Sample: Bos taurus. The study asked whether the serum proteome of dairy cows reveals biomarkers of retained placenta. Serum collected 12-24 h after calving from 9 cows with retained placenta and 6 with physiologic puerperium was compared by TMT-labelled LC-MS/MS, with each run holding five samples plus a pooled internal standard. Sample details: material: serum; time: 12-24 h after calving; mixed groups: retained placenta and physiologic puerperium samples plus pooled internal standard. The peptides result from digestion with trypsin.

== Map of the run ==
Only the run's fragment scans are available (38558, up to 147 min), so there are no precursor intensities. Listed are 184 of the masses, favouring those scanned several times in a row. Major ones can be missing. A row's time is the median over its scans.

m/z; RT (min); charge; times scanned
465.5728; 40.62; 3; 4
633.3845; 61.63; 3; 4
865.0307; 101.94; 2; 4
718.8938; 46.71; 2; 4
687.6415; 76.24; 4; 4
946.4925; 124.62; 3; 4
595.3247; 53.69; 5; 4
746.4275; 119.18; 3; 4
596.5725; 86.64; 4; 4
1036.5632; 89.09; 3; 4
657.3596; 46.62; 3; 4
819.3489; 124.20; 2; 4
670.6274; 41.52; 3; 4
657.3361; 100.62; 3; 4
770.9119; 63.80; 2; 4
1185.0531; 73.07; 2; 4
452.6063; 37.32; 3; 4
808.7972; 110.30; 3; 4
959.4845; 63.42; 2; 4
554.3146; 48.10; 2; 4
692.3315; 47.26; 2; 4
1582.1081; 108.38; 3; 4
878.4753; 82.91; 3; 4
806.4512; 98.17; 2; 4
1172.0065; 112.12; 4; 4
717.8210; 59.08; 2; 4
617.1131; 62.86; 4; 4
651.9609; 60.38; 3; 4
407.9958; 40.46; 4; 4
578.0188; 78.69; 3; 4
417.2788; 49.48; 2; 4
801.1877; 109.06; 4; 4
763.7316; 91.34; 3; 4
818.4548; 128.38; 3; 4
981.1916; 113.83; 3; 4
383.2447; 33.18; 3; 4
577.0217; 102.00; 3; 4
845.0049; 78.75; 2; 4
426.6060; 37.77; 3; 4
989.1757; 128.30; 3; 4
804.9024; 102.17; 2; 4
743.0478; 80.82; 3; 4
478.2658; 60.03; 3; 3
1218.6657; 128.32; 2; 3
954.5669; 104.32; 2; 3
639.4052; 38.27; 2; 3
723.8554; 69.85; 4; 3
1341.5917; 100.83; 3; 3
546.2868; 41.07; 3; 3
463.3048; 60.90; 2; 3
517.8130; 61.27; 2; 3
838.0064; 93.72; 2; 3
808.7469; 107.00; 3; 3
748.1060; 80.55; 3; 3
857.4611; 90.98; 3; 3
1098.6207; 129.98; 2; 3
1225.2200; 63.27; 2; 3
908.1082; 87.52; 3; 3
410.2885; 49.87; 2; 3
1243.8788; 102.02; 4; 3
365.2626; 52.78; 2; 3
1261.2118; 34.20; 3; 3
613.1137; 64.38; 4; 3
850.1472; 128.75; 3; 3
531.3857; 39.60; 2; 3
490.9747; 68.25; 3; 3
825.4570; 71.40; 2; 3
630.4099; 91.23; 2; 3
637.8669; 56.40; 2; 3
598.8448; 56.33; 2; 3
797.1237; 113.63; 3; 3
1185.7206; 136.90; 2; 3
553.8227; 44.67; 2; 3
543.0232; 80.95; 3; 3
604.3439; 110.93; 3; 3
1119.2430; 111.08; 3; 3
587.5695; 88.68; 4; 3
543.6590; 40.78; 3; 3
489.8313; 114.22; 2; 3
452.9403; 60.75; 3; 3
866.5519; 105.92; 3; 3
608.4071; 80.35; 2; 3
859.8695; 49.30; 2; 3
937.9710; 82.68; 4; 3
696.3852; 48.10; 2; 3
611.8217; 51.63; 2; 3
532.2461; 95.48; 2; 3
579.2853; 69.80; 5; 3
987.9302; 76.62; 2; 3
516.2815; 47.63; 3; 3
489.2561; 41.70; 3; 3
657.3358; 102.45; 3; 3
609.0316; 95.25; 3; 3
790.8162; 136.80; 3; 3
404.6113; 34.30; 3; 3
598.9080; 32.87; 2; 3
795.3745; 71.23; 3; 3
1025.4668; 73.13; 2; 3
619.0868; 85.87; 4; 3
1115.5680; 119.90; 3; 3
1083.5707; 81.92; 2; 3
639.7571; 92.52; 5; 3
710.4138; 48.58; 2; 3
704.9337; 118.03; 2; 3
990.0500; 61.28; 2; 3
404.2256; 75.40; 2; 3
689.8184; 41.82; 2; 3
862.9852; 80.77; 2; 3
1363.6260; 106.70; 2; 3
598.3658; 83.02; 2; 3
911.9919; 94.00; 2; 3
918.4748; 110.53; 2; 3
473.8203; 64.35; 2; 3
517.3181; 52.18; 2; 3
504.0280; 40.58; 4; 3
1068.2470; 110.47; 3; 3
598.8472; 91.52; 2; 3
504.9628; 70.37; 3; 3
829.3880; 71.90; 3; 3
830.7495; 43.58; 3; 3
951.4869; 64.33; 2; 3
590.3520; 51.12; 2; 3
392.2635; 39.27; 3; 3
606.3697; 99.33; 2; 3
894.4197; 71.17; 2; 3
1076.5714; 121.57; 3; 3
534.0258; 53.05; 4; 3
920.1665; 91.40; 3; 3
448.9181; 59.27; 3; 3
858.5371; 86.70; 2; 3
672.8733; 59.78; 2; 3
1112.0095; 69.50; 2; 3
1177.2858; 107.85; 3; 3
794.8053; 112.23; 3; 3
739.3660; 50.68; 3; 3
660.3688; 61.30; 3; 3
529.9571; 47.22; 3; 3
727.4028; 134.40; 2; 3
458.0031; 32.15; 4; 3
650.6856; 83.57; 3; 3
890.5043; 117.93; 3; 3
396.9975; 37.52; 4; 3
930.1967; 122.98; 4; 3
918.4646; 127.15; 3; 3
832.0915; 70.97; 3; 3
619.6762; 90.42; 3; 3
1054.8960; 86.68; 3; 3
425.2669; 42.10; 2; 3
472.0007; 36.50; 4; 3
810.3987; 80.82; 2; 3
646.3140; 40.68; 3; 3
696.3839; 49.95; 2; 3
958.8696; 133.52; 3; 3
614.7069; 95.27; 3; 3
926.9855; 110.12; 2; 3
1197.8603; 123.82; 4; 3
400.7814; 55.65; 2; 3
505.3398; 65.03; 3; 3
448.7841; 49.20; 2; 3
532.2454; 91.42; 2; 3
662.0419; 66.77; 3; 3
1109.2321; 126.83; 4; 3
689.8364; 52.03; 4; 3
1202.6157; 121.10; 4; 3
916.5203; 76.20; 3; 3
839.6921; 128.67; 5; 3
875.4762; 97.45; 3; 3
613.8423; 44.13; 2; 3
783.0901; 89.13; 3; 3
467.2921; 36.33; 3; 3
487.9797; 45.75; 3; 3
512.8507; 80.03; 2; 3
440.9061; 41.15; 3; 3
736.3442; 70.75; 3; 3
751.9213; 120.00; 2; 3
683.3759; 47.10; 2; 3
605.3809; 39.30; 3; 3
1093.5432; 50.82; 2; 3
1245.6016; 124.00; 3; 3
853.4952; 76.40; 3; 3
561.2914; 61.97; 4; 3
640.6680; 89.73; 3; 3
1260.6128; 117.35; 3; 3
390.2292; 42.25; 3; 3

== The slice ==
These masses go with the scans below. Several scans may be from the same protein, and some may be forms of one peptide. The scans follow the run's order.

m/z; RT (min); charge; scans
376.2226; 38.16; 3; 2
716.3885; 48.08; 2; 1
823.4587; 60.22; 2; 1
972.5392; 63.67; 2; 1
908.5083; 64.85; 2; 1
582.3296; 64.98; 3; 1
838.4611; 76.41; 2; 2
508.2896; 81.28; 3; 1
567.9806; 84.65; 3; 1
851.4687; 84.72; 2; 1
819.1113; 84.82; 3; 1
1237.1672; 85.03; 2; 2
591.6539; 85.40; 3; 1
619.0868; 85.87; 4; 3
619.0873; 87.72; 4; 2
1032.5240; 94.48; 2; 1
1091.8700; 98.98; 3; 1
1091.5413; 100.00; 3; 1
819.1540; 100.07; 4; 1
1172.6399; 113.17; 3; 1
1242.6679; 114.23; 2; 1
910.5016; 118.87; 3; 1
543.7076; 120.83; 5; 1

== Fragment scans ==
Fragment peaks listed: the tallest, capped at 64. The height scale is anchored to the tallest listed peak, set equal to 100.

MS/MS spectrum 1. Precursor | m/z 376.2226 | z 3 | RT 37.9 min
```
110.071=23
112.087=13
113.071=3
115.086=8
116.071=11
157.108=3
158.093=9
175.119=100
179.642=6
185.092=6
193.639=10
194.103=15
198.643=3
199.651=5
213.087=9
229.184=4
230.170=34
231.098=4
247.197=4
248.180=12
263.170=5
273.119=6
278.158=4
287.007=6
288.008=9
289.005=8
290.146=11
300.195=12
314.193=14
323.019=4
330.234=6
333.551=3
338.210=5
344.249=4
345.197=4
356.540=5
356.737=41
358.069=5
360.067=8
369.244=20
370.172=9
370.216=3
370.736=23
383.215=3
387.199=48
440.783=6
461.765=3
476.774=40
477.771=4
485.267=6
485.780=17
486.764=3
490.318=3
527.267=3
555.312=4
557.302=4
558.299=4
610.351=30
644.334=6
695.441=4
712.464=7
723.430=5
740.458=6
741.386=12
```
Ranked matches:
1. [+229.1629]-RPSGIPDR (prob. 0.99)
Peak assignments: 175.119 -> y1; 290.146 -> y2; 387.199 -> y3; 194.103 -> y3(2+); 557.302 -> y5; 644.334 -> y6; 741.386 -> y7; 193.639 -> b1(2+); 314.193 -> b4(2+); 740.458 -> b5; 370.736 -> b5(2+); 476.774 -> b7(2+); 157.108 -> y1-H2O; 158.093 -> y1-NH3; 273.119 -> y2-NH3; 370.172 -> y3-NH3; 610.351 -> b4-NH3; 723.430 -> b5-NH3; 712.464 -> a5; 370.216 -> prec-H2O(3+); 185.092 -> internal-PS; 213.087 -> internal-PD; 112.087 -> immonium R-NH3; 230.170 -> whole tag

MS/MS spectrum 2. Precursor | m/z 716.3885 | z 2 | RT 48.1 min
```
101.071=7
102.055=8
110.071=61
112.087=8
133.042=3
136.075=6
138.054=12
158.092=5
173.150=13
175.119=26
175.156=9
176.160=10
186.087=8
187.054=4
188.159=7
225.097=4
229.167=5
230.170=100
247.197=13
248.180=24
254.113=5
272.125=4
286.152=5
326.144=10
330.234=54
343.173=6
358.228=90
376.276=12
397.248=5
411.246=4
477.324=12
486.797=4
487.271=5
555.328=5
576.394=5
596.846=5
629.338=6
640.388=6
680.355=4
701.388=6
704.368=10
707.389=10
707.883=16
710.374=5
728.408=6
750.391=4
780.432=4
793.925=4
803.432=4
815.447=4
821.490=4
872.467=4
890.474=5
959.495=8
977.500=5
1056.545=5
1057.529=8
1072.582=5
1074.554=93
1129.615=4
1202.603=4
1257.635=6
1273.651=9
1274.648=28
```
Ranked matches:
1. [+229.1629]-QPSSVSGSLGQR (prob. 0.99)
Peak assignments: 175.119 -> y1; 704.368 -> y7; 803.432 -> y8; 890.474 -> y9; 977.500 -> y10; 1074.554 -> y11; 358.228 -> b1; 629.338 -> b4; 728.408 -> b5; 815.447 -> b6; 872.467 -> b7; 959.495 -> b8; 1072.582 -> b9; 1129.615 -> b10; 158.092 -> y1-NH3; 286.152 -> y2-NH3; 343.173 -> y3-NH3; 1056.545 -> y11-H2O; 1057.529 -> y11-NH3; 330.234 -> a1; 707.389 -> prec-H2O(2+); 707.883 -> prec-NH3(2+); 186.087 -> internal-GQ; 254.113 -> internal-PSS-H2O; 272.125 -> internal-PSS; 101.071 -> immonium Q; 112.087 -> immonium R-NH3; 230.170 -> whole tag

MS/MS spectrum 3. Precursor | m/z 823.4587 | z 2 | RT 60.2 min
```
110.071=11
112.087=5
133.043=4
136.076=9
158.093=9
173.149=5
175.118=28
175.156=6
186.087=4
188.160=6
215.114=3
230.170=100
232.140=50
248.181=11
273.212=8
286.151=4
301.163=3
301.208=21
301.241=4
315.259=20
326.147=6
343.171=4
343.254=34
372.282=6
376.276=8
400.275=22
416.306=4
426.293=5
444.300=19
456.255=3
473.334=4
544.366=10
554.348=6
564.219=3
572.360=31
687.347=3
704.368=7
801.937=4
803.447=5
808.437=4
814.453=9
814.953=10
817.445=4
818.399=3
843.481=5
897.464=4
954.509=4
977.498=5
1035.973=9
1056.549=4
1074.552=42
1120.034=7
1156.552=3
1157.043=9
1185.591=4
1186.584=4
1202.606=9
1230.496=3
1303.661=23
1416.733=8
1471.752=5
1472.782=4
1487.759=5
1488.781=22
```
Compared with scan 2, this peptide measures about 214.14 Da heavier. Shared peaks include that scan's y1, y7, y10 and y11. Moved by the same mass: scan 2's b1 to 572.360 (b3 here), b4 to 843.481 (b6 here).
Ranked matches:
1. [+229.1629]-LTQPSSVSGSLGQR (prob. 0.99)
Peak assignments: 175.118 -> y1; 704.368 -> y7; 977.498 -> y10; 1074.552 -> y11; 1202.606 -> y12; 1303.661 -> y13; 343.254 -> b1; 444.300 -> b2; 572.360 -> b3; 843.481 -> b6; 158.093 -> y1-NH3; 286.151 -> y2-NH3; 343.171 -> y3-NH3; 456.255 -> y4-NH3; 687.347 -> y7-NH3; 1056.549 -> y11-H2O; 1185.591 -> y12-NH3; 426.293 -> b2-H2O; 554.348 -> b3-H2O; 315.259 -> a1; 416.306 -> a2; 544.366 -> a3; 814.453 -> prec-H2O(2+); 814.953 -> prec-NH3(2+); 186.087 -> internal-GQ; 112.087 -> immonium R-NH3; 230.170 -> whole tag; 1186.584 -> y12-NH3 isotope

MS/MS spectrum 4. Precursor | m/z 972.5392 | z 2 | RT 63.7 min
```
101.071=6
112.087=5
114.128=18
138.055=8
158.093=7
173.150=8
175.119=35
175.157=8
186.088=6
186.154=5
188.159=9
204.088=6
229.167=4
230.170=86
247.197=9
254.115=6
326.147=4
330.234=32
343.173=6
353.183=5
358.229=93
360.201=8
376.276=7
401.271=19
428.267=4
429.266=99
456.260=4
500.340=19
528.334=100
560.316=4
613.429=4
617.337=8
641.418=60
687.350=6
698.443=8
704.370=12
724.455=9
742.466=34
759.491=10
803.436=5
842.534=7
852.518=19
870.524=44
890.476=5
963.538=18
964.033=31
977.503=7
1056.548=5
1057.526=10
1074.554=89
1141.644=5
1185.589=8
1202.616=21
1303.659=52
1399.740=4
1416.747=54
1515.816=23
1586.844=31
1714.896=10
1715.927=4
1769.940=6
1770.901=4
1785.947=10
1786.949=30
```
Against scan 3, the neutral mass is about 298.16 Da heavier. Shared peaks include that scan's y1, y7, y10, y11, y12 and y13. Shifted by that mass: that scan's b1 to 641.418 (b4 here), b2 to 742.466 (b5 here), b3 to 870.524 (b6 here), b6 to 1141.644 (b9 here).
Ranked matches:
1. [+229.1629]-QAVLTQPSSVSGSLGQR (prob. 0.99)
Peak assignments: 175.119 -> y1; 360.201 -> y3; 560.316 -> y5; 617.337 -> y6; 704.370 -> y7; 803.436 -> y8; 890.476 -> y9; 977.503 -> y10; 1074.554 -> y11; 1202.616 -> y12; 1303.659 -> y13; 1416.747 -> y14; 1515.816 -> y15; 1586.844 -> y16; 358.229 -> b1; 429.266 -> b2; 528.334 -> b3; 641.418 -> b4; 742.466 -> b5; 870.524 -> b6; 1141.644 -> b9; 158.093 -> y1-NH3; 343.173 -> y3-NH3; 456.260 -> y4-NH3; 1056.548 -> y11-H2O; 1057.526 -> y11-NH3; 1185.589 -> y12-NH3; 724.455 -> b5-H2O; 852.518 -> b6-H2O; 330.234 -> a1; 401.271 -> a2; 500.340 -> a3; 842.534 -> a6; 963.538 -> prec-H2O(2+); 964.033 -> prec-NH3(2+); 186.088 -> internal-GQ; 101.071 -> immonium Q; 112.087 -> immonium R-NH3; 230.170 -> whole tag

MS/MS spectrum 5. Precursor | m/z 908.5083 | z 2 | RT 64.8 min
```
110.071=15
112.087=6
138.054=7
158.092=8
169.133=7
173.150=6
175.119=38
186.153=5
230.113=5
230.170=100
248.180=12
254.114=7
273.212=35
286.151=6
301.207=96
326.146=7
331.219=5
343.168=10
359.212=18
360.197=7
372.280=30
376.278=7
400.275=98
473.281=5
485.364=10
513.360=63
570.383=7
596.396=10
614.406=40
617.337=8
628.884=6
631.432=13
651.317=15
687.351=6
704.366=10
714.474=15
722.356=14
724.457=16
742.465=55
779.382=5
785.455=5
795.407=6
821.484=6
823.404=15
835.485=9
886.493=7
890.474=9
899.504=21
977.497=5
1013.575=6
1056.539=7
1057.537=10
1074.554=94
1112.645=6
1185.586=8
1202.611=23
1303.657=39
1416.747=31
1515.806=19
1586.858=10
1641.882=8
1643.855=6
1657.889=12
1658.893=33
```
Relative to scan 4, this peptide measures about 128.06 Da lighter. Shared peaks include that scan's y7, y9, y10, y11, y12, y13, y14 and y15. Moved by the same mass: scan 4's b2 to 301.207 (b1 here), b3 to 400.275 (b2 here), b4 to 513.360 (b3 here), b5 to 614.406 (b4 here), b6 to 742.465 (b5 here).
Ranked matches:
1. [+229.1629]-AVLTQPSSVSGSLGQR (prob. 0.99)
Peak assignments: 175.119 -> y1; 360.197 -> y3; 473.281 -> y4; 617.337 -> y6; 704.366 -> y7; 890.474 -> y9; 977.497 -> y10; 1074.554 -> y11; 1202.611 -> y12; 1303.657 -> y13; 1416.747 -> y14; 1515.806 -> y15; 301.207 -> b1; 400.275 -> b2; 513.360 -> b3; 614.406 -> b4; 742.465 -> b5; 1013.575 -> b8; 1112.645 -> b9; 1641.882 -> b15; 158.092 -> y1-NH3; 286.151 -> y2-NH3; 343.168 -> y3-NH3; 1056.539 -> y11-H2O; 1057.537 -> y11-NH3; 1185.586 -> y12-NH3; 596.396 -> b4-H2O; 724.457 -> b5-H2O; 273.212 -> a1; 372.280 -> a2; 485.364 -> a3; 714.474 -> a5; 899.504 -> prec-H2O(2+); 230.113 -> internal-TQ; 112.087 -> immonium R-NH3; 230.170 -> whole tag

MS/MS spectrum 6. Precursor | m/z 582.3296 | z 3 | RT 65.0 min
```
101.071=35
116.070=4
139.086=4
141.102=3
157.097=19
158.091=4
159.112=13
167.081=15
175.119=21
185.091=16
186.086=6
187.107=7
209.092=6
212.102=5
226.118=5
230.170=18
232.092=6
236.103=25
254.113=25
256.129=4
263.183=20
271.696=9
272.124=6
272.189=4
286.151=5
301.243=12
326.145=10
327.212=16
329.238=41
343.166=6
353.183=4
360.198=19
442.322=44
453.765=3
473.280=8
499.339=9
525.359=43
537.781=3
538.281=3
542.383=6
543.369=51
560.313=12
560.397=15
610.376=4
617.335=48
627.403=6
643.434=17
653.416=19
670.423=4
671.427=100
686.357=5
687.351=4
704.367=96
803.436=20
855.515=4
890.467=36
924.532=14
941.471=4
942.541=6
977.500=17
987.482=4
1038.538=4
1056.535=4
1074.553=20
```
Against scan 5, this peptide measures about 71.04 Da lighter. The peaks in common include that scan's y1, y3, y4, y6, y7, y9, y10 and y11. Shifted by that mass: scan 5's b2 to 329.238 (b1 here), b3 to 442.322 (b2 here), b4 to 543.369 (b3 here), b5 to 671.427 (b4 here), b8 to 942.541 (b7 here).
Ranked matches:
1. [+229.1629]-VLTQPSSVSGSLGQR (prob. 0.99)
Peak assignments: 175.119 -> y1; 360.198 -> y3; 473.280 -> y4; 560.313 -> y5; 617.335 -> y6; 704.367 -> y7; 803.436 -> y8; 890.467 -> y9; 977.500 -> y10; 1074.553 -> y11; 537.781 -> y11(2+); 329.238 -> b1; 442.322 -> b2; 543.369 -> b3; 671.427 -> b4; 855.515 -> b6; 942.541 -> b7; 158.091 -> y1-NH3; 286.151 -> y2-NH3; 686.357 -> y7-H2O; 1056.535 -> y11-H2O; 525.359 -> b3-H2O; 653.416 -> b4-H2O; 924.532 -> b7-H2O; 301.243 -> a1; 643.434 -> a4; 157.097 -> internal-PS-CO; 159.112 -> internal-SV-CO; 167.081 -> internal-PS-H2O; 185.091 -> internal-PS; 186.086 -> internal-GQ; 187.107 -> internal-SV; 226.118 -> internal-QP; 232.092 -> internal-SGS; 254.113 -> internal-PSS-H2O; 272.124 -> internal-PSS; 101.071 -> immonium Q; 230.170 -> whole tag; 538.281 -> y11(2+) isotope

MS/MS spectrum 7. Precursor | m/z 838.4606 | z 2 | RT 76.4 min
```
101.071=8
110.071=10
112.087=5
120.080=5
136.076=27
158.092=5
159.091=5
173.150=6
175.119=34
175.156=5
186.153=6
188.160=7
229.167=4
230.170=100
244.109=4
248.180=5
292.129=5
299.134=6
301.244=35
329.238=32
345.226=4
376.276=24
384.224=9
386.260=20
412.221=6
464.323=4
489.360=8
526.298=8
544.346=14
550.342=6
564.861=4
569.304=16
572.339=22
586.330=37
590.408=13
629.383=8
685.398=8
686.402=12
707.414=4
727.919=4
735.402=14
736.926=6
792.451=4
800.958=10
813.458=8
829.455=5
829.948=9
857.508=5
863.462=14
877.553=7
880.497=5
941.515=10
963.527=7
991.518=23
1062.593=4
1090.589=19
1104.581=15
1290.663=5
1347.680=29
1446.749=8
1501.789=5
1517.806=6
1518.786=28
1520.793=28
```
Ranked matches:
1. [+229.1629]-VGWYQQVPGSGLR (prob. 0.99)
Peak assignments: 175.119 -> y1; 345.226 -> y3; 586.330 -> y6; 685.398 -> y7; 813.458 -> y8; 941.515 -> y9; 1104.581 -> y10; 1290.663 -> y11; 1347.680 -> y12; 329.238 -> b1; 386.260 -> b2; 572.339 -> b3; 735.402 -> b4; 863.462 -> b5; 991.518 -> b6; 1090.589 -> b7; 1501.789 -> b12; 158.092 -> y1-NH3; 569.304 -> y6-NH3; 301.244 -> a1; 544.346 -> a3; 963.527 -> a6; 1062.593 -> a7; 829.455 -> prec-H2O(2+); 829.948 -> prec-NH3(2+); 244.109 -> internal-GW; 292.129 -> internal-YQ; 299.134 -> internal-PGSG; 412.221 -> internal-PGSGL; 101.071 -> immonium Q; 112.087 -> immonium R-NH3; 136.076 -> immonium Y; 159.091 -> immonium W; 230.170 -> whole tag

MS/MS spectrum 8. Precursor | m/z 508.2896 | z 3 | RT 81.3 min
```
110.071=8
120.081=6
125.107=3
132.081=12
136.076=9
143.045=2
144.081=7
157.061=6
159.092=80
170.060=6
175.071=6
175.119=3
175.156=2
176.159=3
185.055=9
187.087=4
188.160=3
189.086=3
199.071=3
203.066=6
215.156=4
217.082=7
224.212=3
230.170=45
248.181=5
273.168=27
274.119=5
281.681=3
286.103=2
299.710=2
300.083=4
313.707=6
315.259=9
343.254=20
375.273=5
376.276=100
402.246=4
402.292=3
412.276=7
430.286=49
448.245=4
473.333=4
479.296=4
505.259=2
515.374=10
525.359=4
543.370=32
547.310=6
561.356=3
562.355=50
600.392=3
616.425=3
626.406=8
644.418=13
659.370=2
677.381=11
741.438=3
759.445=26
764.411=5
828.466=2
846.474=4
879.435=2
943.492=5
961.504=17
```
Ranked matches:
1. [+229.1629]-LSLTDSDWK[+229.1629] (prob. 0.99)
Peak assignments: 376.276 -> y1; 562.355 -> y2; 281.681 -> y2(2+); 677.381 -> y3; 764.411 -> y4; 879.435 -> y5; 343.254 -> b1; 430.286 -> b2; 543.370 -> b3; 644.418 -> b4; 759.445 -> b5; 846.474 -> b6; 961.504 -> b7; 273.168 -> y2-NH3(2+); 659.370 -> y3-H2O; 412.276 -> b2-H2O; 525.359 -> b3-H2O; 626.406 -> b4-H2O; 741.438 -> b5-H2O; 828.466 -> b6-H2O; 943.492 -> b7-H2O; 315.259 -> a1; 402.292 -> a2; 515.374 -> a3; 616.425 -> a4; 175.071 -> internal-DS-CO; 185.055 -> internal-DS-H2O; 189.086 -> internal-TD-CO; 199.071 -> internal-TD-H2O; 203.066 -> internal-DS; 217.082 -> internal-TD; 159.092 -> immonium W; 230.170 -> whole tag

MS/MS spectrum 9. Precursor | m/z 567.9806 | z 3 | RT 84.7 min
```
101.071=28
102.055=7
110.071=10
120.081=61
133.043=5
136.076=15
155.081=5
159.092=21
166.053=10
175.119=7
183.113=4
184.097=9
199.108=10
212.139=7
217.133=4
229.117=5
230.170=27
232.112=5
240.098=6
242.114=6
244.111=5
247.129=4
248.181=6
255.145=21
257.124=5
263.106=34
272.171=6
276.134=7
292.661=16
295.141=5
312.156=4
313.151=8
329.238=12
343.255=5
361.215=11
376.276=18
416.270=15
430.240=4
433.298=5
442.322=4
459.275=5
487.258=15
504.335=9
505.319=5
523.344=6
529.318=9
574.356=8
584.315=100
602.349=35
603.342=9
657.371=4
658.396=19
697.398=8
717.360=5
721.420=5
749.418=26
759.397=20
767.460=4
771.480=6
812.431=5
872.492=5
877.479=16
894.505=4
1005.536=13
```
Ranked matches:
1. [+229.1629]-VSWFQQIPGSAPR (prob. 0.99)
Peak assignments: 175.119 -> y1; 272.171 -> y2; 430.240 -> y4; 487.258 -> y5; 584.315 -> y6; 292.661 -> y6(2+); 697.398 -> y7; 329.238 -> b1; 416.270 -> b2; 602.349 -> b3; 749.418 -> b4; 877.479 -> b5; 1005.536 -> b6; 255.145 -> y2-NH3; 574.356 -> a3; 721.420 -> a4; 155.081 -> internal-PG; 242.114 -> internal-PGS; 257.124 -> internal-QQ; 276.134 -> internal-FQ; 313.151 -> internal-PGSA; 101.071 -> immonium Q; 120.081 -> immonium F; 159.092 -> immonium W; 230.170 -> whole tag

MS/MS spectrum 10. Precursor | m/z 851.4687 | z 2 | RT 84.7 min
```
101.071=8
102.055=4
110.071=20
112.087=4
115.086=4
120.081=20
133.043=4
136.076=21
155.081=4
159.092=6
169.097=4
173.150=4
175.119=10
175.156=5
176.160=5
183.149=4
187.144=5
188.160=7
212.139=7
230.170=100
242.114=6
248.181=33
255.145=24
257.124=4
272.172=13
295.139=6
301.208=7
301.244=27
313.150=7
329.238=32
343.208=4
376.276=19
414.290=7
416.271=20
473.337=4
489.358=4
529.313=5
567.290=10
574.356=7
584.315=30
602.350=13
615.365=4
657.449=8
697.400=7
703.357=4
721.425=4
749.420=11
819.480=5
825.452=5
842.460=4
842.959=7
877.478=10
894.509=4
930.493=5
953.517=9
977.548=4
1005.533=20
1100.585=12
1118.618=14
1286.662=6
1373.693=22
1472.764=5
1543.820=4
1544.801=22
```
Same neutral mass as scan 9, in a different charge state and at about the same time. Shared peaks include that scan's b3, b4, b5, b6, y1, y2, y6 and y7.
Ranked matches:
1. [+229.1629]-VSWFQQIPGSAPR (prob. 0.99)
Peak assignments: 175.119 -> y1; 272.172 -> y2; 343.208 -> y3; 584.315 -> y6; 697.400 -> y7; 825.452 -> y8; 953.517 -> y9; 1100.585 -> y10; 1286.662 -> y11; 1373.693 -> y12; 329.238 -> b1; 416.271 -> b2; 602.350 -> b3; 749.420 -> b4; 877.478 -> b5; 1005.533 -> b6; 1118.618 -> b7; 255.145 -> y2-NH3; 567.290 -> y6-NH3; 301.244 -> a1; 574.356 -> a3; 721.425 -> a4; 842.460 -> prec-H2O(2+); 842.959 -> prec-NH3(2+); 155.081 -> internal-PG; 169.097 -> internal-AP; 242.114 -> internal-PGS; 257.124 -> internal-QQ; 313.150 -> internal-PGSA; 101.071 -> immonium Q; 112.087 -> immonium R-NH3; 120.081 -> immonium F; 159.092 -> immonium W; 230.170 -> whole tag

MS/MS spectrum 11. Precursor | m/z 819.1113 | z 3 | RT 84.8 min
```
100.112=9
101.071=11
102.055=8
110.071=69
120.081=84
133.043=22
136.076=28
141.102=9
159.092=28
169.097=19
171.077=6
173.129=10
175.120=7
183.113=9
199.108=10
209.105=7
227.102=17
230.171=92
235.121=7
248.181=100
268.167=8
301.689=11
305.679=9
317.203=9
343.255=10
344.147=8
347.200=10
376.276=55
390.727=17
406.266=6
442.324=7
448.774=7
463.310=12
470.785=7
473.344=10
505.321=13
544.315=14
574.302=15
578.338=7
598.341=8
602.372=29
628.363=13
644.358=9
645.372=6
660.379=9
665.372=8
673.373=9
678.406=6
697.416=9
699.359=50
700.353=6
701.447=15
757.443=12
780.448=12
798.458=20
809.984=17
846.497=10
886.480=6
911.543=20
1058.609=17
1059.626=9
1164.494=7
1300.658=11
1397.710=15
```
Ranked matches:
1. [+229.1629]-SPPSVTLFPPSTEELNGN[-17.0265]K[+229.1629] (prob. 0.35)
2. [+229.1629]-SPPSVTLFPPSTEELN[-17.0265]GNK[+229.1629] (prob. 0.35)
Peak assignments (best match): 376.276 -> y1; 644.358 -> y4; 757.443 -> y5; 886.480 -> y6; 1300.658 -> y10; 1397.710 -> y11; 699.359 -> y11(2+); 317.203 -> b1; 598.341 -> b4; 697.416 -> b5; 798.458 -> b6; 911.543 -> b7; 1058.609 -> b8; 780.448 -> b6-H2O; 102.055 -> immonium E; 120.081 -> immonium F; 230.171 -> whole tag

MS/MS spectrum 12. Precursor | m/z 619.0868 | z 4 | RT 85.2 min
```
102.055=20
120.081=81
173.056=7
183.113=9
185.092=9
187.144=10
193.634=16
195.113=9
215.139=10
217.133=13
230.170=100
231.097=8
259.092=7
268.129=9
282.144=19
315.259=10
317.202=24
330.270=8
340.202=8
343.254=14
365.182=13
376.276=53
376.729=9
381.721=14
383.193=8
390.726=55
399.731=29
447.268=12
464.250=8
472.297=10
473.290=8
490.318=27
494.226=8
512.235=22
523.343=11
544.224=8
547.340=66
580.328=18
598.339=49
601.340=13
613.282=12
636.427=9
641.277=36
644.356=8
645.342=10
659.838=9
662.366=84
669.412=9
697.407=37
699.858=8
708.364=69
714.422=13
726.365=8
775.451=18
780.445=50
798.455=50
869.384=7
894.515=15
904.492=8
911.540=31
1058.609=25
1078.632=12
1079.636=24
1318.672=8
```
Ranked matches:
1. [+229.1629]-SPPSVTLFPPSTEELN[+0.9840]GNK[+229.1629] (prob. 0.99)
Peak assignments: 376.276 -> y1; 490.318 -> y2; 547.340 -> y3; 662.366 -> y4; 775.451 -> y5; 904.492 -> y6; 1318.672 -> y10; 659.838 -> y10(2+); 708.364 -> y11(2+); 317.202 -> b1; 598.339 -> b4; 697.407 -> b5; 798.455 -> b6; 911.540 -> b7; 1058.609 -> b8; 473.290 -> y2-NH3; 644.356 -> y4-H2O; 645.342 -> y4-NH3; 699.858 -> y11-NH3(2+); 580.328 -> b4-H2O; 780.445 -> b6-H2O; 669.412 -> a5; 173.056 -> internal-N[+0.9840]G; 185.092 -> internal-PS; 187.144 -> internal-TL-CO; 195.113 -> internal-PP; 215.139 -> internal-TL; 231.097 -> internal-TE; 259.092 -> internal-EE; 282.144 -> internal-PPS; 383.193 -> internal-PPST; 512.235 -> internal-PPSTE; 544.224 -> internal-PSTEE; 641.277 -> internal-PPSTEE; 102.055 -> immonium E; 120.081 -> immonium F; 230.170 -> whole tag

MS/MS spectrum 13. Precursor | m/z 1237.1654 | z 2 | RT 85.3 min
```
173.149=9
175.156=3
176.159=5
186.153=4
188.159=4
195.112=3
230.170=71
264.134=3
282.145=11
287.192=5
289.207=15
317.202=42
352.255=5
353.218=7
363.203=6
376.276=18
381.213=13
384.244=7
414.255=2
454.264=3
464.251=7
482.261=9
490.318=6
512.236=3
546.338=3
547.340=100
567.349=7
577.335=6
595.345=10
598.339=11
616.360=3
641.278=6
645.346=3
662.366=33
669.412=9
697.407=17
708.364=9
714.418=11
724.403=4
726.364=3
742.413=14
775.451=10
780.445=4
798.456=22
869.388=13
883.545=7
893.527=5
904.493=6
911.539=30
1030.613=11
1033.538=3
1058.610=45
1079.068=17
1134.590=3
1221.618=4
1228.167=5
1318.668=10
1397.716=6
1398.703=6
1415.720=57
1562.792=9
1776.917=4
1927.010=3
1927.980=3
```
The same neutral mass as scan 12, in a different charge state and at about the same time. Shared peaks include scan 12's y1, y2, y3, y4, y5, y6, y10 and y11(2+).
Ranked matches:
1. [+229.1629]-SPPSVTLFPPSTEELN[+0.9840]GNK[+229.1629] (prob. 0.99)
Peak assignments: 376.276 -> y1; 490.318 -> y2; 547.340 -> y3; 662.366 -> y4; 775.451 -> y5; 904.493 -> y6; 1033.538 -> y7; 1134.590 -> y8; 1221.618 -> y9; 1318.668 -> y10; 1415.720 -> y11; 708.364 -> y11(2+); 1562.792 -> y12; 1776.917 -> y14; 1079.068 -> y18(2+); 317.202 -> b1; 414.255 -> b2; 598.339 -> b4; 697.407 -> b5; 798.456 -> b6; 911.539 -> b7; 1058.610 -> b8; 645.346 -> y4-NH3; 1397.716 -> y11-H2O; 1398.703 -> y11-NH3; 780.445 -> b6-H2O; 893.527 -> b7-H2O; 289.207 -> a1; 669.412 -> a5; 883.545 -> a7; 1030.613 -> a8; 1228.167 -> prec-H2O(2+); 195.112 -> internal-PP; 264.134 -> internal-PPS-H2O; 282.145 -> internal-PPS; 381.213 -> internal-PPSV; 482.261 -> internal-PPSVT; 512.236 -> internal-PPSTE; 595.345 -> internal-PPSVTL; 641.278 -> internal-PPSTEE; 230.170 -> whole tag

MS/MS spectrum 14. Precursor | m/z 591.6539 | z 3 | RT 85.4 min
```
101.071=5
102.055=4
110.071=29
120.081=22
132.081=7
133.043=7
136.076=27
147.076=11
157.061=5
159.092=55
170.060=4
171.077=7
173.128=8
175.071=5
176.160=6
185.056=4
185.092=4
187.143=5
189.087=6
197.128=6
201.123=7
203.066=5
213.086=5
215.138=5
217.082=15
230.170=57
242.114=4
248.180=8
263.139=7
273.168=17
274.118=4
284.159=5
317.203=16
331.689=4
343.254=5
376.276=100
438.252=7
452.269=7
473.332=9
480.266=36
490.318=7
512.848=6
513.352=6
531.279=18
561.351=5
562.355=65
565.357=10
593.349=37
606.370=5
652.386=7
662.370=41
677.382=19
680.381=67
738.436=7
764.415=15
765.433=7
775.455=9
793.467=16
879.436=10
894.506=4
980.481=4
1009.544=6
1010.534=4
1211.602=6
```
Against scan 8, the neutral mass is about 250.09 Da heavier. Shared peaks include scan 8's y1, y2, y3, y4 and y5. Moved by the same mass: that scan's b1 to 593.349 (b3 here), b2 to 680.381 (b4 here), b3 to 793.467 (b5 here), b4 to 894.506 (b6 here), b5 to 1009.544 (b7 here).
Ranked matches:
1. [+229.1629]-SYLSLTDSDWK[+229.1629] (prob. 0.99)
Peak assignments: 376.276 -> y1; 562.355 -> y2; 677.382 -> y3; 764.415 -> y4; 879.436 -> y5; 980.481 -> y6; 317.203 -> b1; 480.266 -> b2; 593.349 -> b3; 680.381 -> b4; 793.467 -> b5; 894.506 -> b6; 1009.544 -> b7; 1211.602 -> b9; 273.168 -> y2-NH3(2+); 662.370 -> b4-H2O; 775.455 -> b5-H2O; 452.269 -> a2; 565.357 -> a3; 652.386 -> a4; 173.128 -> internal-LS-CO; 175.071 -> internal-DS-CO; 185.056 -> internal-DS-H2O; 187.143 -> internal-LT-CO; 189.087 -> internal-TD-CO; 197.128 -> internal-LT-H2O; 201.123 -> internal-LS; 203.066 -> internal-DS; 215.138 -> internal-LT; 217.082 -> internal-TD; 136.076 -> immonium Y; 159.092 -> immonium W; 230.170 -> whole tag

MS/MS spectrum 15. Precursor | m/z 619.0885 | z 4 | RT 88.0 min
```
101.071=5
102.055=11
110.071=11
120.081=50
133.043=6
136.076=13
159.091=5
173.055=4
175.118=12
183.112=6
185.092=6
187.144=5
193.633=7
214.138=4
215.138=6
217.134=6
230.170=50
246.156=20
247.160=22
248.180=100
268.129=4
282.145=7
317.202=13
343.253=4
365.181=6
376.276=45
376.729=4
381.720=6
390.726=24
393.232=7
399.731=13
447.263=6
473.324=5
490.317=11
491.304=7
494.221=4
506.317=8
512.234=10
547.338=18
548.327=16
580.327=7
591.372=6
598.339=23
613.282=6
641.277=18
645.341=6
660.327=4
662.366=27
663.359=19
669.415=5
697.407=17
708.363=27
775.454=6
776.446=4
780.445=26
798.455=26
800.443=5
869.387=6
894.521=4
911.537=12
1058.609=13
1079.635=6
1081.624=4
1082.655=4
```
The same precursor as scan 12, but 3 min later. Recurring here: scan 12's b7, b8, y1, y2, y3, y4, y5 and y11(2+).
Ranked matches:
1. [+229.1629]-SPPSVTLFPPSTEELN[+0.9840]GNK[+229.1629] (prob. 0.55)
2. [+229.1629]-SPPSVTLFPPSTEELNGN[+0.9840]K[+229.1629] (prob. 0.45)
Peak assignments (best match): 376.276 -> y1; 490.317 -> y2; 547.338 -> y3; 662.366 -> y4; 775.454 -> y5; 708.363 -> y11(2+); 317.202 -> b1; 598.339 -> b4; 697.407 -> b5; 798.455 -> b6; 911.537 -> b7; 1058.609 -> b8; 645.341 -> y4-NH3; 580.327 -> b4-H2O; 780.445 -> b6-H2O; 669.415 -> a5; 282.145 -> internal-PPS; 512.234 -> internal-PPSTE; 641.277 -> internal-PPSTEE; 102.055 -> immonium E; 120.081 -> immonium F; 230.170 -> whole tag

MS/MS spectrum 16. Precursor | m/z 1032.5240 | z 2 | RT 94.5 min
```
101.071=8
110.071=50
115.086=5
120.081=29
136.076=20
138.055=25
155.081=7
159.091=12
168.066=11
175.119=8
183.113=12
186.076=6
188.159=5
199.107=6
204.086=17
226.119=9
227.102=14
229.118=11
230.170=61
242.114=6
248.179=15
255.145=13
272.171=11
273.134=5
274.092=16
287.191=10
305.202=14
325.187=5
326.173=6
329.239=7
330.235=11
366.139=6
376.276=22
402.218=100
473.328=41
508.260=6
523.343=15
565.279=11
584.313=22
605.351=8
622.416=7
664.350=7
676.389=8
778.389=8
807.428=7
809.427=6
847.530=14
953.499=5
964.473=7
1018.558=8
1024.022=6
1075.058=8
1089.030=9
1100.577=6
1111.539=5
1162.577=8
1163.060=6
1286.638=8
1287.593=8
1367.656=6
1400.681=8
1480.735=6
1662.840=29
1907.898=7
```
Ranked matches:
1. [+229.1629]-GN[+0.9840]YVNWFQQIPGSAPR (prob. 0.99)
Peak assignments: 175.119 -> y1; 272.171 -> y2; 584.313 -> y6; 953.499 -> y9; 1100.577 -> y10; 1400.681 -> y12; 1662.840 -> y14; 287.191 -> b1; 402.218 -> b2; 565.279 -> b3; 664.350 -> b4; 778.389 -> b5; 964.473 -> b6; 1111.539 -> b7; 1367.656 -> b9; 1480.735 -> b10; 255.145 -> y2-NH3; 1024.022 -> prec-NH3(2+); 242.114 -> internal-PGS; 101.071 -> immonium Q; 120.081 -> immonium F; 136.076 -> immonium Y; 159.091 -> immonium W; 230.170 -> whole tag

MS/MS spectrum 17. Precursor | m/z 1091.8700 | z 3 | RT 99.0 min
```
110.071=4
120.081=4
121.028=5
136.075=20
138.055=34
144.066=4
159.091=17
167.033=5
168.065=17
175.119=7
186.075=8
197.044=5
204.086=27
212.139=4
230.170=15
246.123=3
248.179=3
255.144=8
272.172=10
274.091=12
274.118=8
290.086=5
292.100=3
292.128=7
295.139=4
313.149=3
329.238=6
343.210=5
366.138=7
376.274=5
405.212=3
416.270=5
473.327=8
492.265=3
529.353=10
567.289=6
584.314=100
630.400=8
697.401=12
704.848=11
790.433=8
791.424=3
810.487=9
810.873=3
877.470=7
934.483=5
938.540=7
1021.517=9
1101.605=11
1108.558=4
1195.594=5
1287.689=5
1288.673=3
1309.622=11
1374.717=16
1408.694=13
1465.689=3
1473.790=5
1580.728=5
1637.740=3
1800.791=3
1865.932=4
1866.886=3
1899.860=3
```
Ranked matches:
1. [+229.1629]-VSITC[+57.0215]SGSSSNVGN[+0.9840]GYVSWYQLIPGSAPR (prob. 0.95)
Peak assignments: 175.119 -> y1; 272.172 -> y2; 343.210 -> y3; 584.314 -> y6; 697.401 -> y7; 810.487 -> y8; 938.540 -> y9; 1101.605 -> y10; 1287.689 -> y11; 1374.717 -> y12; 1473.790 -> y13; 1865.932 -> y17; 329.238 -> b1; 416.270 -> b2; 529.353 -> b3; 630.400 -> b4; 790.433 -> b5; 877.470 -> b6; 934.483 -> b7; 1021.517 -> b8; 1108.558 -> b9; 1195.594 -> b10; 1309.622 -> b11; 1408.694 -> b12; 1465.689 -> b13; 1580.728 -> b14; 1637.740 -> b15; 255.144 -> y2-NH3; 567.289 -> y6-NH3; 246.123 -> internal-SW-CO; 274.118 -> internal-SW; 292.128 -> internal-YQ; 313.149 -> internal-PGSA; 405.212 -> internal-YQL; 136.075 -> immonium Y; 159.091 -> immonium W; 230.170 -> whole tag

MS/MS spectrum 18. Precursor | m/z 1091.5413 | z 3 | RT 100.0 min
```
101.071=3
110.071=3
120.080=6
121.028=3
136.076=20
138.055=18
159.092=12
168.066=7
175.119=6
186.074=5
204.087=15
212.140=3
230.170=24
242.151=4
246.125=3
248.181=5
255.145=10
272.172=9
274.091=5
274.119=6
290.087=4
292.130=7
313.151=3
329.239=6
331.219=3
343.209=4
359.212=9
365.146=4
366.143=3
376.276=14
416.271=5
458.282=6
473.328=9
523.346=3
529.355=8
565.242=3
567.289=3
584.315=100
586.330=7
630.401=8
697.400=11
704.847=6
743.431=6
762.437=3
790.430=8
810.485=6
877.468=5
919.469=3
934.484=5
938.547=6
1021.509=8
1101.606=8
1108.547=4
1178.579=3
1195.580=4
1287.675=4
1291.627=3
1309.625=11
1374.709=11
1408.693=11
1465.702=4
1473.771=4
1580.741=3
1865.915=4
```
Against scan 17, the neutral mass is about 0.99 Da lighter. Shared peaks include scan 17's y6, y7, y8, y9, y10, y11, y12 and y13.
Ranked matches:
1. [+229.1629]-VSITC[+57.0215]SGSSSNVGNGYVSWYQLIPGSAPR (prob. 0.99)
Peak assignments: 175.119 -> y1; 272.172 -> y2; 343.209 -> y3; 584.315 -> y6; 697.400 -> y7; 810.485 -> y8; 938.547 -> y9; 1101.606 -> y10; 1287.675 -> y11; 1374.709 -> y12; 1473.771 -> y13; 329.239 -> b1; 416.271 -> b2; 529.355 -> b3; 630.401 -> b4; 790.430 -> b5; 877.468 -> b6; 934.484 -> b7; 1021.509 -> b8; 1108.547 -> b9; 1195.580 -> b10; 1309.625 -> b11; 1408.693 -> b12; 1465.702 -> b13; 255.145 -> y2-NH3; 567.289 -> y6-NH3; 1291.627 -> b11-H2O; 762.437 -> a5; 242.151 -> internal-QL; 246.125 -> internal-SW-CO; 274.119 -> internal-SW; 292.130 -> internal-YQ; 313.151 -> internal-PGSA; 565.242 -> internal-SWYQ; 101.071 -> immonium Q; 136.076 -> immonium Y; 159.092 -> immonium W; 230.170 -> whole tag

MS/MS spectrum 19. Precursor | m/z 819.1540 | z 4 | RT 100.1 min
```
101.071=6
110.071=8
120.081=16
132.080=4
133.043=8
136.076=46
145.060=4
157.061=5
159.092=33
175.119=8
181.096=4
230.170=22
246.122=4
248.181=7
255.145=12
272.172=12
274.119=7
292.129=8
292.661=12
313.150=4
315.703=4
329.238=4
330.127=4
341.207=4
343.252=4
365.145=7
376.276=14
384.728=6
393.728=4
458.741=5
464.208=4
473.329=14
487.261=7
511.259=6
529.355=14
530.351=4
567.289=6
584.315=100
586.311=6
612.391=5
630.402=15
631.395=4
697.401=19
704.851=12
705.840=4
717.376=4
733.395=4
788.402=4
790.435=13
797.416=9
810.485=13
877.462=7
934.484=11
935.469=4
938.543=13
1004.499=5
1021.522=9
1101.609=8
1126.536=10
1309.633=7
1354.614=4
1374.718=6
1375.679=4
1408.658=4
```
The same neutral mass as scan 17, at another charge. The peaks in common include that scan's y1, y2, y6, y7, y8, y9, y10 and y12.
Ranked matches:
1. [+229.1629]-VSITC[+57.0215]SGSSSNVGN[+0.9840]GYVSWYQLIPGSAPR (prob. 0.85)
Peak assignments: 175.119 -> y1; 272.172 -> y2; 487.261 -> y5; 584.315 -> y6; 292.661 -> y6(2+); 697.401 -> y7; 810.485 -> y8; 938.543 -> y9; 1101.609 -> y10; 1374.718 -> y12; 329.238 -> b1; 529.355 -> b3; 630.402 -> b4; 790.435 -> b5; 877.462 -> b6; 934.484 -> b7; 1021.522 -> b8; 1309.633 -> b11; 255.145 -> y2-NH3; 567.289 -> y6-NH3; 612.391 -> b4-H2O; 145.060 -> internal-SG; 246.122 -> internal-SW-CO; 274.119 -> internal-SW; 292.129 -> internal-YQ; 313.150 -> internal-PGSA; 101.071 -> immonium Q; 133.043 -> immonium C(cam); 136.076 -> immonium Y; 159.092 -> immonium W; 230.170 -> whole tag

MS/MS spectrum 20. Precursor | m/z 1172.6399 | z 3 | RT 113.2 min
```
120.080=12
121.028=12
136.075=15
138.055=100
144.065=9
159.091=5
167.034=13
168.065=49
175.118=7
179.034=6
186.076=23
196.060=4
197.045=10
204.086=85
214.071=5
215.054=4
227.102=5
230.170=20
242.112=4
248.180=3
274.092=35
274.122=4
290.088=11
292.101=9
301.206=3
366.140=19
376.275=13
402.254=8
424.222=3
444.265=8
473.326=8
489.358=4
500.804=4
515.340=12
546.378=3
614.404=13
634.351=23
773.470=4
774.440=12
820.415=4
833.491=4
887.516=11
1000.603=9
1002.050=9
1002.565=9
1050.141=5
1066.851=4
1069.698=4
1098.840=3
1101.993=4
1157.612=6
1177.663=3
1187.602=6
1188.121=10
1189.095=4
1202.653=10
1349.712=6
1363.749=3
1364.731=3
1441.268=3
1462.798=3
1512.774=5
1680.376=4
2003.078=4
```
Ranked matches:
1. [+229.1629]-ATLVC[+57.0215]LISDFYPGSVTVVWK[+229.1629]ADGSTITR at M+1 (prob. 0.99)
Peak assignments: 175.118 -> y1; 634.351 -> y6; 820.415 -> y8; 1177.663 -> y9; 1363.749 -> y10; 1462.798 -> y11; 2003.078 -> y17; 1002.050 -> y17(2+); 301.206 -> b1; 402.254 -> b2; 515.340 -> b3; 614.404 -> b4; 774.440 -> b5; 887.516 -> b6; 1000.603 -> b7; 1202.653 -> b9; 1349.712 -> b10; 1512.774 -> b11; 1441.268 -> b22(2+); 242.112 -> internal-PGS; 120.080 -> immonium F; 136.075 -> immonium Y; 159.091 -> immonium W; 230.170 -> whole tag

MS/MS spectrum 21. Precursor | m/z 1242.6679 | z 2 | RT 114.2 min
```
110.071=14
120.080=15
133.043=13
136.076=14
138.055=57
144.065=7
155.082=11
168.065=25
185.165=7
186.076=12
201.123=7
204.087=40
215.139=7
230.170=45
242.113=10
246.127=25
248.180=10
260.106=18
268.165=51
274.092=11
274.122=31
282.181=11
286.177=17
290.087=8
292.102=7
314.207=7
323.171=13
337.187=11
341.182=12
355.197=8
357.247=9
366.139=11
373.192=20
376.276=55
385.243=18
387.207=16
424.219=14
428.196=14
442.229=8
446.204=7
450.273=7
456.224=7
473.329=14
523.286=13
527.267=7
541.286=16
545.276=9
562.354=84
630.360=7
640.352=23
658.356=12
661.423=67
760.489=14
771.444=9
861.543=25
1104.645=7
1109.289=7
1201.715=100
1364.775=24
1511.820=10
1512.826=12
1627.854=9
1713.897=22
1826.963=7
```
Ranked matches:
1. ATLVC[+57.0215]LISDFYPGSVTVVWK[+229.1629] (prob. 0.99)
Peak assignments: 376.276 -> y1; 562.354 -> y2; 661.423 -> y3; 760.489 -> y4; 861.543 -> y5; 1104.645 -> y8; 1201.715 -> y9; 1364.775 -> y10; 1511.820 -> y11; 1713.897 -> y13; 1826.963 -> y14; 286.177 -> b3; 385.243 -> b4; 545.276 -> b5; 658.356 -> b6; 771.444 -> b7; 155.082 -> b2-H2O; 268.165 -> b3-H2O; 527.267 -> b5-H2O; 640.352 -> b6-H2O; 357.247 -> a4; 630.360 -> a6; 201.123 -> internal-IS; 215.139 -> internal-TL; 242.113 -> internal-PGS; 246.127 -> internal-C[+57.0215]L-CO; 260.106 -> internal-VC[+57.0215]; 274.122 -> internal-C[+57.0215]L; 314.207 -> internal-TLV; 341.182 -> internal-PGSV; 373.192 -> internal-LVC[+57.0215]; 387.207 -> internal-C[+57.0215]LI; 442.229 -> internal-PGSVT; 120.080 -> immonium F; 133.043 -> immonium C(cam); 136.076 -> immonium Y; 230.170 -> whole tag; 1512.826 -> y11 isotope

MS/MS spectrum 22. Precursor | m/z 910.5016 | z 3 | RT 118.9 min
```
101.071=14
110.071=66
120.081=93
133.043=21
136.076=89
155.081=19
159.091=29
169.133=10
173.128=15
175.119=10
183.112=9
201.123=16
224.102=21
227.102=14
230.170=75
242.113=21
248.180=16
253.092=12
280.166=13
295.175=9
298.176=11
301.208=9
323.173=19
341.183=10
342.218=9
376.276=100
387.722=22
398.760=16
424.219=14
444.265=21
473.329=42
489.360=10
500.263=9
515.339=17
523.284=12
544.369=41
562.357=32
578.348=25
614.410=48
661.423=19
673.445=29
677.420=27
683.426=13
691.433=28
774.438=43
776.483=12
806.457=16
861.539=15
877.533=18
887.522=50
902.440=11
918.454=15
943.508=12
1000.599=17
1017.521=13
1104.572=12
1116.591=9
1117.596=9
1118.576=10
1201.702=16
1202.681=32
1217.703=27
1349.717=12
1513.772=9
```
Ranked matches:
1. [+229.1629]-ATLVC[+57.0215]LISDFYPGSVTVVW[+15.9949]K[+229.1629] (prob. 0.55)
2. [+229.1629]-ATLVC[+57.0215]LISDFYP[+15.9949]GSVTVVWK[+229.1629] (prob. 0.15)
Peak assignments (best match): 376.276 -> y1; 578.348 -> y2; 677.420 -> y3; 776.483 -> y4; 877.533 -> y5; 1217.703 -> y9; 301.208 -> b1; 515.339 -> b3; 614.410 -> b4; 774.438 -> b5; 887.522 -> b6; 1000.599 -> b7; 1202.681 -> b9; 1349.717 -> b10; 155.081 -> internal-PG; 173.128 -> internal-IS-CO; 183.112 -> internal-IS-H2O; 201.123 -> internal-IS; 224.102 -> internal-PGS-H2O; 242.113 -> internal-PGS; 341.183 -> internal-PGSV; 120.081 -> immonium F; 133.043 -> immonium C(cam); 136.076 -> immonium Y; 159.091 -> immonium W; 230.170 -> whole tag

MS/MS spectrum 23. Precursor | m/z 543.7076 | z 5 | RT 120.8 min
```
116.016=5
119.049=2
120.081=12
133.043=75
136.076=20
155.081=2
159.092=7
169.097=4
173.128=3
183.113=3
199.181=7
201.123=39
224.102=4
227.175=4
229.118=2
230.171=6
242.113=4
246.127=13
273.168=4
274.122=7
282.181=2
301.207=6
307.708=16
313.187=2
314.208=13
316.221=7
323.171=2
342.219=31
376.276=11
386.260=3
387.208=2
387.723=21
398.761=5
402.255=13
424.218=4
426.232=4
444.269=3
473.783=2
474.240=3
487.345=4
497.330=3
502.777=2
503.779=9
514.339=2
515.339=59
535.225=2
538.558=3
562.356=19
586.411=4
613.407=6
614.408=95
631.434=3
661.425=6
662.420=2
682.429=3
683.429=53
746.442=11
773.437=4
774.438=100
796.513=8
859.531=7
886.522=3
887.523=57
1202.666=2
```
Ranked matches:
1. [+229.1629]-ATLVC[+57.0215]LISDFYPGSVTVVWK[+229.1629] at M+1 (prob. 0.99)
Peak assignments: 376.276 -> y1; 562.356 -> y2; 661.425 -> y3; 301.207 -> b1; 402.255 -> b2; 515.339 -> b3; 614.408 -> b4; 774.438 -> b5; 887.523 -> b6; 1202.666 -> b9; 273.168 -> y2-NH3(2+); 497.330 -> b3-H2O; 487.345 -> a3; 586.411 -> a4; 746.442 -> a5; 859.531 -> a6; 155.081 -> internal-PG; 173.128 -> internal-IS-CO; 183.113 -> internal-IS-H2O; 199.181 -> internal-LI-CO; 201.123 -> internal-IS; 224.102 -> internal-PGS-H2O; 227.175 -> internal-LI; 242.113 -> internal-PGS; 246.127 -> internal-C[+57.0215]L-CO; 274.122 -> internal-C[+57.0215]L; 314.208 -> internal-TLV; 387.208 -> internal-C[+57.0215]LI; 474.240 -> internal-TLVC[+57.0215]; 120.081 -> immonium F; 133.043 -> immonium C(cam); 136.076 -> immonium Y; 159.092 -> immonium W; 230.171 -> whole tag

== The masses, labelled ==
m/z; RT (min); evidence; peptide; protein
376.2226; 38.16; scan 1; [+229.1629]-RPSGIPDR; a variant or close relative of IGL@
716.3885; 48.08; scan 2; [+229.1629]-QPSSVSGSLGQR; IGL@
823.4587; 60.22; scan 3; [+229.1629]-LTQPSSVSGSLGQR; IGL@
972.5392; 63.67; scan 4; [+229.1629]-QAVLTQPSSVSGSLGQR; IGL@
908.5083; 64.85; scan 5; [+229.1629]-AVLTQPSSVSGSLGQR; IGL@
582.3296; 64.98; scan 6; [+229.1629]-VLTQPSSVSGSLGQR; IGL@
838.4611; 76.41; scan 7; [+229.1629]-VGWYQQVPGSGLR; a variant or close relative of IGL@
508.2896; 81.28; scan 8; [+229.1629]-LSLTDSDWK[+229.1629]; a variant or close relative of IGL@
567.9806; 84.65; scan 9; [+229.1629]-VSWFQQIPGSAPR; a variant or close relative of IGL@
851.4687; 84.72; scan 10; [+229.1629]-VSWFQQIPGSAPR; a variant or close relative of IGL@
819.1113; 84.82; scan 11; [+229.1629]-SPPSVTLFPPSTEELNGN[-17.0265]K[+229.1629] (only a guess); IGL@, if the peptide is right
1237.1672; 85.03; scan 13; [+229.1629]-SPPSVTLFPPSTEELN[+0.9840]GNK[+229.1629]; IGL@
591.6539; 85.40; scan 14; [+229.1629]-SYLSLTDSDWK[+229.1629]; a variant or close relative of IGL@
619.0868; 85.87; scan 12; [+229.1629]-SPPSVTLFPPSTEELN[+0.9840]GNK[+229.1629]; IGL@
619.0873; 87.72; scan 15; [+229.1629]-SPPSVTLFPPSTEELN[+0.9840]GNK[+229.1629] (site uncertain); IGL@
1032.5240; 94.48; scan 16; [+229.1629]-GN[+0.9840]YVNWFQQIPGSAPR; a variant or close relative of IGL@
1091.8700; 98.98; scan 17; [+229.1629]-VSITC[+57.0215]SGSSSNVGN[+0.9840]GYVSWYQLIPGSAPR; IGL@
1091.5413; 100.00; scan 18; [+229.1629]-VSITC[+57.0215]SGSSSNVGNGYVSWYQLIPGSAPR; IGL@
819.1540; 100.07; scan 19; [+229.1629]-VSITC[+57.0215]SGSSSNVGN[+0.9840]GYVSWYQLIPGSAPR; IGL@
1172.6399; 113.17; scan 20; [+229.1629]-ATLVC[+57.0215]LISDFYPGSVTVVWK[+229.1629]ADGSTITR at M+1; IGL@
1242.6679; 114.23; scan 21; ATLVC[+57.0215]LISDFYPGSVTVVWK[+229.1629]; IGL@
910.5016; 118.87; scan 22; [+229.1629]-ATLVC[+57.0215]LISDFYPGSVTVVW[+15.9949]K[+229.1629] (uncertain); IGL@, if the peptide is right
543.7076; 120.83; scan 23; [+229.1629]-ATLVC[+57.0215]LISDFYPGSVTVVWK[+229.1629] at M+1; IGL@

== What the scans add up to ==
- Scans 1, 2, 3, 4, 5, 6, 7, 8, 9, 10, 12, 13, 14, 15, 16, 17, 18, 19, 20, 21 and 23: 15 peptides of IGL@ protein (IGL@, Q3T101) or of its close relatives. Scans 11 and 22 may belong here too.